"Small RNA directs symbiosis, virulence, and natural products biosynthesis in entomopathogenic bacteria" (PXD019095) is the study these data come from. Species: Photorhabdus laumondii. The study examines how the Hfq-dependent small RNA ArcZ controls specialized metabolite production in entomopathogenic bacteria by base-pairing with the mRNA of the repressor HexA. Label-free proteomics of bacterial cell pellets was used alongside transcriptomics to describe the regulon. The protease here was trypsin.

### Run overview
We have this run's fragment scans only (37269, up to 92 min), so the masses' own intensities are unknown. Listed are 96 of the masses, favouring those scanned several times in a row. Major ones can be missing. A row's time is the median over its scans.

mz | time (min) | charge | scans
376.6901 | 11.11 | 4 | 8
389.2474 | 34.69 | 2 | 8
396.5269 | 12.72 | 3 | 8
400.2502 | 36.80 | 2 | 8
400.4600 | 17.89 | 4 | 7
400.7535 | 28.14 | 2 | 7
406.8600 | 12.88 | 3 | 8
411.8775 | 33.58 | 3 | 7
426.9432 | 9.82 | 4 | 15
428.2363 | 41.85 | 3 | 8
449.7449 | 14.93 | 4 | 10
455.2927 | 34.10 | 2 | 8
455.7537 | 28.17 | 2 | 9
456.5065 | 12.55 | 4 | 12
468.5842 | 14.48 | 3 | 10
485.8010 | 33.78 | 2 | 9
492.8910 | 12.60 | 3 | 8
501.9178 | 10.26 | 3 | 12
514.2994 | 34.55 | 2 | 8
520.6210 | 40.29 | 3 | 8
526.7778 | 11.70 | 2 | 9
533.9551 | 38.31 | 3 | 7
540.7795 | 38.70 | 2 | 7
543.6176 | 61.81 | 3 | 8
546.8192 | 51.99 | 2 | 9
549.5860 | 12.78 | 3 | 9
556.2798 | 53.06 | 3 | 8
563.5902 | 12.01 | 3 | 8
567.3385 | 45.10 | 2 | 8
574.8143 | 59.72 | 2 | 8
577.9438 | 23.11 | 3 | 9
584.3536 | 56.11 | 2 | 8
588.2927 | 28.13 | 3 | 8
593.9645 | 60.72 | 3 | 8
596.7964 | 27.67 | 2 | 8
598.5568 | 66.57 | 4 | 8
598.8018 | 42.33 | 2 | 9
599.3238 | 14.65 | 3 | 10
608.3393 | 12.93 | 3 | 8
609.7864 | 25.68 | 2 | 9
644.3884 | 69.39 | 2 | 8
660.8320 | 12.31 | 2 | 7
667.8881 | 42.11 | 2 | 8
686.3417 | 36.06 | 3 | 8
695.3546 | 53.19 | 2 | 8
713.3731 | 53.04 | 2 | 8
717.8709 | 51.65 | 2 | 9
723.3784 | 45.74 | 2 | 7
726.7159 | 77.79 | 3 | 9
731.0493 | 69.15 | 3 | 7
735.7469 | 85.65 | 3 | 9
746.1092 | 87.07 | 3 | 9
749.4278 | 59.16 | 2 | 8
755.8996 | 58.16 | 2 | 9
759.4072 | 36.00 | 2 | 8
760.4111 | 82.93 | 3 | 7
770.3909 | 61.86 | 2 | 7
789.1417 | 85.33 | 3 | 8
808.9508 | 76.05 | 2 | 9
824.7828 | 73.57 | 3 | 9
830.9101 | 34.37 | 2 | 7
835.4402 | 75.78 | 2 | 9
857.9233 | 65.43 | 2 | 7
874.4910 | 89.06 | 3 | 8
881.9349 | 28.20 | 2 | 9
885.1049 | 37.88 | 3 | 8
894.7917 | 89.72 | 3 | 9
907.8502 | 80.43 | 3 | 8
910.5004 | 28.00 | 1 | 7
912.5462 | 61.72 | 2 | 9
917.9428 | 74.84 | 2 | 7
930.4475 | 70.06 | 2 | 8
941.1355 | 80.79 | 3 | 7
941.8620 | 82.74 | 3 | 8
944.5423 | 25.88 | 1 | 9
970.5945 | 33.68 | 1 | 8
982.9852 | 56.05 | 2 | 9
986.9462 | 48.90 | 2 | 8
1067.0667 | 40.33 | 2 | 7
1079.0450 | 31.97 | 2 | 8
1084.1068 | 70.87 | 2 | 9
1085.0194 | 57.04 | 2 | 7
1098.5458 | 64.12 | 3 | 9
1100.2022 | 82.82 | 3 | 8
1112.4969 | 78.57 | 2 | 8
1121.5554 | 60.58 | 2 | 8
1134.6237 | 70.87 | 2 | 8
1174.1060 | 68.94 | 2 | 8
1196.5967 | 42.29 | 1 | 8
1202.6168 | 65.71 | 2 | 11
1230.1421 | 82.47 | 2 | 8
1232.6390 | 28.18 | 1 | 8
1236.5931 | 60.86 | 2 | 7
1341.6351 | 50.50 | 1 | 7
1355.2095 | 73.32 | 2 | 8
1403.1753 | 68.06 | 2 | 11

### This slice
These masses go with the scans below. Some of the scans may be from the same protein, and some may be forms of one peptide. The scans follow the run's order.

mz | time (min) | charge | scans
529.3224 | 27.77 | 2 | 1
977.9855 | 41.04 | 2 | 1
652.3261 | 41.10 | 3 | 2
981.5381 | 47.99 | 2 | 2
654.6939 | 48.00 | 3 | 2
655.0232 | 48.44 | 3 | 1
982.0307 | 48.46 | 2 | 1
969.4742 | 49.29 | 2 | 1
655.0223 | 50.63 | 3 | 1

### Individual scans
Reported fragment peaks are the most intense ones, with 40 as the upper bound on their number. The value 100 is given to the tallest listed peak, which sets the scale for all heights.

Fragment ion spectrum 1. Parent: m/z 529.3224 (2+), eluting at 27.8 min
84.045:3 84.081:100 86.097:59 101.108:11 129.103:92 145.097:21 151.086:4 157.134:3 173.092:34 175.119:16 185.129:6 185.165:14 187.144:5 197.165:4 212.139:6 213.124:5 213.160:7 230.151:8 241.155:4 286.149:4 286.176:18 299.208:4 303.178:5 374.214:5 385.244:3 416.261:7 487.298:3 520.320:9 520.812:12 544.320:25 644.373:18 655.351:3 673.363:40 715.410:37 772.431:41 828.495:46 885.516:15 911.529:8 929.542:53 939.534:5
Top candidate: KTIADIIQR
ID confidence: very high
Matched peaks: 84.05 (imm Q-17), 84.08 (imm K-17), 86.10 (imm L/I), 101.11 (a1), 175.12 (y1), 212.14 (b2-18), 213.12 (b2-17), 230.15 (b2), 286.15 (y2-17), 303.18 (y2), 416.26 (y3), 520.32 (parent-18^2), 520.81 (parent-17^2), 644.37 (y5), 715.41 (y6), 828.50 (y7), 911.53 (y8-18), 929.54 (y8)
Likely interfering peptide: TAIVEGLAQR/2 at m/z 529.30, with 173.09 (b2), 286.18 (b3), 374.21 (y3), 385.24 (b4), 487.30 (y4), 544.32 (y5), 673.36 (y6), 772.43 (y7), 885.52 (y8)

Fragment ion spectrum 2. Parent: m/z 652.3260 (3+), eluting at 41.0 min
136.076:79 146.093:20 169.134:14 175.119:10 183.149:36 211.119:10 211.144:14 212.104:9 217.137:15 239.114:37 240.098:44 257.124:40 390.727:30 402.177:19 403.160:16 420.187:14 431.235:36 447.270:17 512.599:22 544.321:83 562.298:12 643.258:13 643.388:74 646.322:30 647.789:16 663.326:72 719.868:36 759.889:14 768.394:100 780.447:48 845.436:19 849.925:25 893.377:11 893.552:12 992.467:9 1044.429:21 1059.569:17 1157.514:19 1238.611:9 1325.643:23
Top candidate: QQYPLSDDDLHVIANAR
ID confidence: very high
Matched peaks: 136.08 (imm Y), 175.12 (y1), 183.15 (internal-PL-28), 211.14 (internal-PL), 239.11 (b2-18), 240.10 (b2-17), 257.12 (b2), 390.73 (y7^2), 402.18 (b3-18), 403.16 (b3-17), 420.19 (b3), 431.24 (y4), 447.27 (y8^2), 512.60 (y14^3), 544.32 (y5), 562.30 (y10^2), 643.26 (internal-PLSDDD), 643.39 (y6), 646.32 (parent-18^3), 647.79 (b11-18^2), 663.33 (y12^2), 719.87 (y13^2), 768.39 (y14^2), 780.45 (y7), 849.93 (y15^2), 1044.43 (b9-18), 1157.51 (b10-18), 1238.61 (y11), 1325.64 (y12)

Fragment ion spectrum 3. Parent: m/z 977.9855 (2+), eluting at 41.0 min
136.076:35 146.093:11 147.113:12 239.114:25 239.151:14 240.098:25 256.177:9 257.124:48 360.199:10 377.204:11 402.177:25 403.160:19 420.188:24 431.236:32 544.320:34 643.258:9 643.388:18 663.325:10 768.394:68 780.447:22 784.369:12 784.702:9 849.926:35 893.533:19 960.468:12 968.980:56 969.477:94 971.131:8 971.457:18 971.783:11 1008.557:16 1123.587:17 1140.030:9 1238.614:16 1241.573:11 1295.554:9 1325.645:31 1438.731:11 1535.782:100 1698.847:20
The same neutral mass as scan 2, in a different charge state and at about the same time. Recurring here: scan 2's y5, y6, y7, y11, y12, y12^2, y14^2 and y15^2.
Top candidate: QQYPLSDDDLHVIANAR
ID confidence: very high
Matched peaks: 136.08 (imm Y), 239.11 (b2-18), 240.10 (b2-17), 257.12 (b2), 360.20 (y3), 402.18 (b3-18), 403.16 (b3-17), 420.19 (b3), 431.24 (y4), 544.32 (y5), 643.26 (internal-PLSDDD), 643.39 (y6), 663.33 (y12^2), 768.39 (y14^2), 780.45 (y7), 849.93 (y15^2), 893.53 (y8), 968.98 (parent-18^2), 969.48 (parent-17^2), 1008.56 (y9), 1123.59 (y10), 1238.61 (y11), 1295.55 (b11-17), 1325.65 (y12), 1438.73 (y13), 1535.78 (y14), 1698.85 (y15)

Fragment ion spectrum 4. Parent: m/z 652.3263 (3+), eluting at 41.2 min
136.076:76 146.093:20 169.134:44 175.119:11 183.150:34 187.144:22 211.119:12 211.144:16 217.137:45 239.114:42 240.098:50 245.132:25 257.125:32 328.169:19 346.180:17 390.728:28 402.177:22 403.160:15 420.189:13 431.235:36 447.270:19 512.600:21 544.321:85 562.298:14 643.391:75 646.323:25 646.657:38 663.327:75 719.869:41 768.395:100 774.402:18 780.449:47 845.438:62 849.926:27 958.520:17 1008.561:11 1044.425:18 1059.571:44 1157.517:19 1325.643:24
Same neutral mass as scan 3, at another charge and at about the same time. Shared peaks include that scan's y5, y6, y7, y9, y12, y12^2, y14^2 and y15^2.
Top candidate: QQYPLSDDDLHVIANAR
ID confidence: very high
Matched peaks: 136.08 (imm Y), 175.12 (y1), 183.15 (internal-PL-28), 211.14 (internal-PL), 239.11 (b2-18), 240.10 (b2-17), 257.13 (b2), 390.73 (y7^2), 402.18 (b3-18), 403.16 (b3-17), 420.19 (b3), 431.24 (y4), 447.27 (y8^2), 512.60 (y14^3), 544.32 (y5), 562.30 (y10^2), 643.39 (y6), 646.32 (parent-18^3), 646.66 (parent-17^3), 663.33 (y12^2), 719.87 (y13^2), 768.40 (y14^2), 780.45 (y7), 849.93 (y15^2), 1008.56 (y9), 1044.43 (b9-18), 1157.52 (b10-18), 1325.64 (y12)

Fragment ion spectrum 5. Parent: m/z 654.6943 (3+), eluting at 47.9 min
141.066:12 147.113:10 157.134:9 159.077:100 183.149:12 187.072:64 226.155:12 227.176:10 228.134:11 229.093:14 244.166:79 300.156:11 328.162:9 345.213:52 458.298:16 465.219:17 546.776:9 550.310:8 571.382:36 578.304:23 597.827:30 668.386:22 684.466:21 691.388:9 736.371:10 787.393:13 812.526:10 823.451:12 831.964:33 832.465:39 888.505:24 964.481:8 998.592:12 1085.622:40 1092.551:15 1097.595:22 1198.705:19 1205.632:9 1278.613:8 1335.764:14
Top candidate: DALNNVHISGEQILITPK
ID confidence: very high
Matched peaks: 147.11 (y1), 159.08 (a2), 187.07 (b2), 226.16 (y2-18), 227.18 (internal-IL), 228.13 (internal-LN), 229.09 (internal-NN), 244.17 (y2), 300.16 (b3), 328.16 (internal-NNV), 345.21 (y3), 458.30 (y4), 465.22 (internal-NNVH), 571.38 (y5), 668.39 (y12^2), 684.47 (y6), 812.53 (y7), 823.45 (y15-17^2), 831.96 (y15^2), 832.47 (y15^2 iso1), 888.51 (y16^2), 964.48 (b9), 998.59 (y9), 1085.62 (y10), 1198.71 (y11), 1278.61 (b12), 1335.76 (y12)

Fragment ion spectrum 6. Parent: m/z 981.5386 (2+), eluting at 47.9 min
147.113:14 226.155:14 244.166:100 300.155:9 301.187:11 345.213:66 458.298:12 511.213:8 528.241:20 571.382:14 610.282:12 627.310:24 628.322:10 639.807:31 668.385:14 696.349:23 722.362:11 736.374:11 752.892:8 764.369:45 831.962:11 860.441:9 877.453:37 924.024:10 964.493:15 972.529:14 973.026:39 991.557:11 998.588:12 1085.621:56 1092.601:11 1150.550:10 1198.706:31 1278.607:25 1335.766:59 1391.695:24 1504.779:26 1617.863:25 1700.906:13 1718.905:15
The same neutral mass as scan 5, in a different charge state and at about the same time. The peaks in common include that scan's y4, y5, y9, y10, y11, y12, y12^2 and y15^2.
Top candidate: DALNNVHISGEQILITPK
ID confidence: very high
Matched peaks: 147.11 (y1), 226.16 (y2-18), 244.17 (y2), 300.16 (b3), 345.21 (y3), 458.30 (y4), 511.21 (b5-17), 528.24 (b5), 571.38 (y5), 610.28 (b6-17), 627.31 (b6), 628.32 (b6 iso1), 639.81 (b12^2), 668.39 (y12^2), 696.35 (b13^2), 736.37 (a7), 752.89 (b14^2), 764.37 (b7), 831.96 (y15^2), 877.45 (b8), 924.02 (y17^2), 964.49 (b9), 972.53 (parent-18^2), 973.03 (parent-17^2), 998.59 (y9), 1085.62 (y10), 1150.55 (b11), 1198.71 (y11), 1278.61 (b12), 1335.77 (y12), 1391.70 (b13), 1504.78 (b14), 1617.86 (b15), 1700.91 (b16-18), 1718.91 (b16)

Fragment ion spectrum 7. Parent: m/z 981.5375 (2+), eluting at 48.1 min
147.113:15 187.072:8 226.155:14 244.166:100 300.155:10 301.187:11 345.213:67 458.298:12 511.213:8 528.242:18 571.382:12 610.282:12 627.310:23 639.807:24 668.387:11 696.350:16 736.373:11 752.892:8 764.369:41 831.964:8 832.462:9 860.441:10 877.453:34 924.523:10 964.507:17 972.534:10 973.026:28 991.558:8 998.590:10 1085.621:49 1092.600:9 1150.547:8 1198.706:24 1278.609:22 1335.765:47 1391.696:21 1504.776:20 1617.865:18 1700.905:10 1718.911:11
Same neutral mass as scan 5, at another charge and at about the same time. Shared peaks include that scan's y4, y5, y9, y10, y11, y12, y12^2 and y15^2.
Top candidate: DALNNVHISGEQILITPK
ID confidence: very high
Matched peaks: 147.11 (y1), 187.07 (b2), 226.16 (y2-18), 244.17 (y2), 300.16 (b3), 345.21 (y3), 458.30 (y4), 511.21 (b5-17), 528.24 (b5), 571.38 (y5), 610.28 (b6-17), 627.31 (b6), 639.81 (b12^2), 668.39 (y12^2), 696.35 (b13^2), 736.37 (a7), 752.89 (b14^2), 764.37 (b7), 831.96 (y15^2), 832.46 (y15^2 iso1), 877.45 (b8), 972.53 (parent-18^2), 973.03 (parent-17^2), 998.59 (y9), 1085.62 (y10), 1150.55 (b11), 1198.71 (y11), 1278.61 (b12), 1335.77 (y12), 1391.70 (b13), 1504.78 (b14), 1617.87 (b15), 1700.91 (b16-18), 1718.91 (b16)

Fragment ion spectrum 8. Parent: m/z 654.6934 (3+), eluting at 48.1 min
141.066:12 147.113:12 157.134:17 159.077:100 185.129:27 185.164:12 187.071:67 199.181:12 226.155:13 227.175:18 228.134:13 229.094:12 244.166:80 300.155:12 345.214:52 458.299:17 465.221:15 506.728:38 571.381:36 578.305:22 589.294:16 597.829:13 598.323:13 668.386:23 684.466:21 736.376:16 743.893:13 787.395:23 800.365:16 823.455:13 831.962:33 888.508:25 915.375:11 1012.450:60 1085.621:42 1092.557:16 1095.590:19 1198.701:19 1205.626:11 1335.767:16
Same neutral mass as scan 7, at another charge and at about the same time. Recurring here: that scan's y3, y4, y5, y10, y11, y12, y12^2 and y15^2.
Top candidate: DALNNVHISGEQILITPK
ID confidence: very high
Matched peaks: 147.11 (y1), 157.13 (internal-AL-28), 159.08 (a2), 185.13 (internal-AL), 187.07 (b2), 199.18 (internal-IL-28), 226.16 (y2-18), 227.18 (internal-IL), 228.13 (internal-LN), 229.09 (internal-NN), 244.17 (y2), 300.16 (b3), 345.21 (y3), 458.30 (y4), 465.22 (internal-NNVH), 571.38 (y5), 668.39 (y12^2), 684.47 (y6), 743.89 (b14-18^2), 823.46 (y15-17^2), 831.96 (y15^2), 888.51 (y16^2), 1085.62 (y10), 1198.70 (y11), 1335.77 (y12)

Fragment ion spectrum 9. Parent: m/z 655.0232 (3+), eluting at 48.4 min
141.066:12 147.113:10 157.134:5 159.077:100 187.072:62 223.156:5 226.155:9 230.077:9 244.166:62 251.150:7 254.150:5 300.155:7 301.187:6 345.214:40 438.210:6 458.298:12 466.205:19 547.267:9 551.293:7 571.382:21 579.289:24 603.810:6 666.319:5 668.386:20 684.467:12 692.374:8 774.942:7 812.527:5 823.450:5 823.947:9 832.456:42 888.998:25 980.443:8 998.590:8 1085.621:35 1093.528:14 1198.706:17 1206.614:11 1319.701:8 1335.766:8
Compared with scan 6, the neutral mass is about 0.99 Da heavier. Shared peaks include that scan's y3, y4, y5, y9, y10, y11, y12 and y12^2. Moved by the same mass, divided by the ion's charge: that scan's y15^2 to 832.46.
Top candidate: DALN(+0.98)NVHISGEQILITPK
ID confidence: high
Runners-up: DALNN(+0.98)VHISGEQILITPK (very low)
Matched peaks under the best match: 147.11 (y1), 159.08 (a2), 187.07 (b2), 223.16 (internal-HI-28), 226.16 (y2-18), 230.08 (internal-N(+0.98)N), 244.17 (y2), 251.15 (internal-HI), 300.16 (b3), 345.21 (y3), 458.30 (y4), 466.21 (internal-N(+0.98)NVH), 571.38 (y5), 668.39 (y12^2), 684.47 (y6), 774.94 (y14^2), 812.53 (y7), 823.45 (y15-18^2), 823.95 (y15-17^2), 832.46 (y15^2), 889.00 (y16^2), 998.59 (y9), 1085.62 (y10), 1198.71 (y11), 1335.77 (y12)

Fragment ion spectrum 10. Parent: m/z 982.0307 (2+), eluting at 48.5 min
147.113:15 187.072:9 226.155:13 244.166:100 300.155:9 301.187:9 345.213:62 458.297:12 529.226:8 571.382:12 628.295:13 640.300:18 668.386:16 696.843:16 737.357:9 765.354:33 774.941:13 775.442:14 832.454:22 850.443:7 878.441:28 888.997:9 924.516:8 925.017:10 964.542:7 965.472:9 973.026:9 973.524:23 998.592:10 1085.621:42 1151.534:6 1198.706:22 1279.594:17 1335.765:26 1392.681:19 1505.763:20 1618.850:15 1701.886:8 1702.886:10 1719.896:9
The same neutral mass as scan 9, in a different charge state and at about the same time. Recurring here: that scan's y9, y10, y11, y12, y12^2, y14^2, y15^2 and y16^2.
Top candidate: DALN(+0.98)NVHISGEQILITPK
ID confidence: moderate
Runners-up: DALNN(+0.98)VHISGEQILITPK (very low)
Matched peaks under the best match: 147.11 (y1), 187.07 (b2), 226.16 (y2-18), 244.17 (y2), 300.16 (b3), 345.21 (y3), 458.30 (y4), 529.23 (b5), 571.38 (y5), 628.30 (b6), 640.30 (b12^2), 668.39 (y12^2), 696.84 (b13^2), 737.36 (a7), 765.35 (b7), 774.94 (y14^2), 775.44 (y14^2 iso1), 832.45 (y15^2), 850.44 (a8), 878.44 (b8), 889.00 (y16^2), 924.52 (y17^2), 925.02 (y17^2 iso1), 965.47 (b9), 973.03 (parent-18^2), 973.52 (parent-17^2), 998.59 (y9), 1085.62 (y10), 1151.53 (b11), 1198.71 (y11), 1279.59 (b12), 1335.77 (y12), 1392.68 (b13), 1505.76 (b14), 1618.85 (b15), 1701.89 (b16-18), 1702.89 (b16-18 iso1), 1719.90 (b16)

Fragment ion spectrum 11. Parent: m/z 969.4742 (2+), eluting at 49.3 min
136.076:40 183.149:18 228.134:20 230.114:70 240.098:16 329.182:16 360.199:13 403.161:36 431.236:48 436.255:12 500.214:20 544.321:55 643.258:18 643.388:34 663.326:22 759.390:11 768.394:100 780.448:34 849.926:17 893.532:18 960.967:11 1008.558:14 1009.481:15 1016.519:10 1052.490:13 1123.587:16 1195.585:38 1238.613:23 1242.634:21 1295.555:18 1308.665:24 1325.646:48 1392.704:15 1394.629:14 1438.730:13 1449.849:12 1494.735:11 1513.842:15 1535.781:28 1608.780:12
Against scan 2, this peptide measures about 17.02 Da lighter. Shared peaks include that scan's y5, y6, y7, y11, y12, y12^2, y14^2 and y15^2. Moved by the same mass: that scan's b2 to 240.10, b3 to 403.16.
Top candidate: (-17.03)-QQYPLSDDDLHVIANAR
ID confidence: very high
Matched peaks: 136.08 (imm Y), 240.10 (b2), 360.20 (y3), 403.16 (b3), 431.24 (y4), 500.21 (b4), 544.32 (y5), 643.26 (internal-PLSDDD), 643.39 (y6), 663.33 (y12^2), 759.39 (y14-18^2), 768.39 (y14^2), 780.45 (y7), 849.93 (y15^2), 893.53 (y8), 960.97 (parent-17^2), 1008.56 (y9), 1123.59 (y10), 1238.61 (y11), 1295.56 (b11), 1325.65 (y12), 1394.63 (b12), 1438.73 (y13), 1535.78 (y14)
Likely interfering peptide: TQVNNAISVDETDIAAFK/2 at m/z 968.49, with 230.11 (b2), 329.18 (b3), 436.26 (y4), 1009.48 (y9), 1195.59 (y11), 1308.67 (y12)

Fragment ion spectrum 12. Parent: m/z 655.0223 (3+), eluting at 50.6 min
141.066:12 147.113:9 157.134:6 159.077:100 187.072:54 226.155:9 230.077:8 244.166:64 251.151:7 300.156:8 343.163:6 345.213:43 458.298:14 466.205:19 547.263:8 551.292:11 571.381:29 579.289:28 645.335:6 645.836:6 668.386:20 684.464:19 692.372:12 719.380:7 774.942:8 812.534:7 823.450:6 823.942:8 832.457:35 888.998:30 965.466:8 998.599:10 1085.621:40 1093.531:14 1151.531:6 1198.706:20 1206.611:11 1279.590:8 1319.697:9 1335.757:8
Same precursor as scan 9, but 2 min later. Recurring here: scan 9's y6, y10, y11, y12, y12^2, y14^2, y15^2 and y16^2.
Top candidate: DALN(+0.98)NVHISGEQILITPK
ID confidence: high
Runners-up: DALNN(+0.98)VHISGEQILITPK (very low)
Matched peaks under the best match: 147.11 (y1), 159.08 (a2), 187.07 (b2), 226.16 (y2-18), 230.08 (internal-N(+0.98)N), 244.17 (y2), 251.15 (internal-HI), 300.16 (b3), 343.16 (internal-LN(+0.98)N), 345.21 (y3), 458.30 (y4), 466.21 (internal-N(+0.98)NVH), 571.38 (y5), 668.39 (y12^2), 684.46 (y6), 774.94 (y14^2), 823.45 (y15-18^2), 823.94 (y15-17^2), 832.46 (y15^2), 889.00 (y16^2), 965.47 (b9), 1085.62 (y10), 1151.53 (b11), 1198.71 (y11), 1279.59 (b12), 1335.76 (y12)

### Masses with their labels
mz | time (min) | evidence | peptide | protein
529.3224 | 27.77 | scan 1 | KTIADIIQR | Phospho-2-dehydro-3-deoxyheptonate aldolase (A0A6L9JTS9)
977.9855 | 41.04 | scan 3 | QQYPLSDDDLHVIANAR | Phospho-2-dehydro-3-deoxyheptonate aldolase (A0A6L9JTS9)
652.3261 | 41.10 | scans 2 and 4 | QQYPLSDDDLHVIANAR | Phospho-2-dehydro-3-deoxyheptonate aldolase (A0A6L9JTS9)
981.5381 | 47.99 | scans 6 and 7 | DALNNVHISGEQILITPK | Phospho-2-dehydro-3-deoxyheptonate aldolase (A0A6L9JTS9)
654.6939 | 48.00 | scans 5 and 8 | DALNNVHISGEQILITPK | Phospho-2-dehydro-3-deoxyheptonate aldolase (A0A6L9JTS9)
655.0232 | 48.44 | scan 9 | DALN(+0.98)NVHISGEQILITPK (site uncertain) | Phospho-2-dehydro-3-deoxyheptonate aldolase (A0A6L9JTS9)
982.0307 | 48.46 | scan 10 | DALN(+0.98)NVHISGEQILITPK (site uncertain) | Phospho-2-dehydro-3-deoxyheptonate aldolase (A0A6L9JTS9)
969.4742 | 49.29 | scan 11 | (-17.03)-QQYPLSDDDLHVIANAR | Phospho-2-dehydro-3-deoxyheptonate aldolase (A0A6L9JTS9)
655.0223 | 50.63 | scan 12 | DALN(+0.98)NVHISGEQILITPK (site uncertain) | Phospho-2-dehydro-3-deoxyheptonate aldolase (A0A6L9JTS9)

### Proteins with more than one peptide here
- Scans 1, 2, 3, 4, 5, 6, 7, 8, 9, 10, 11 and 12: 3 peptides of Phospho-2-dehydro-3-deoxyheptonate aldolase (GPY51_15395, A0A6L9JTS9). These scans cover residues 4-21 and 25-50 of its 362 residues.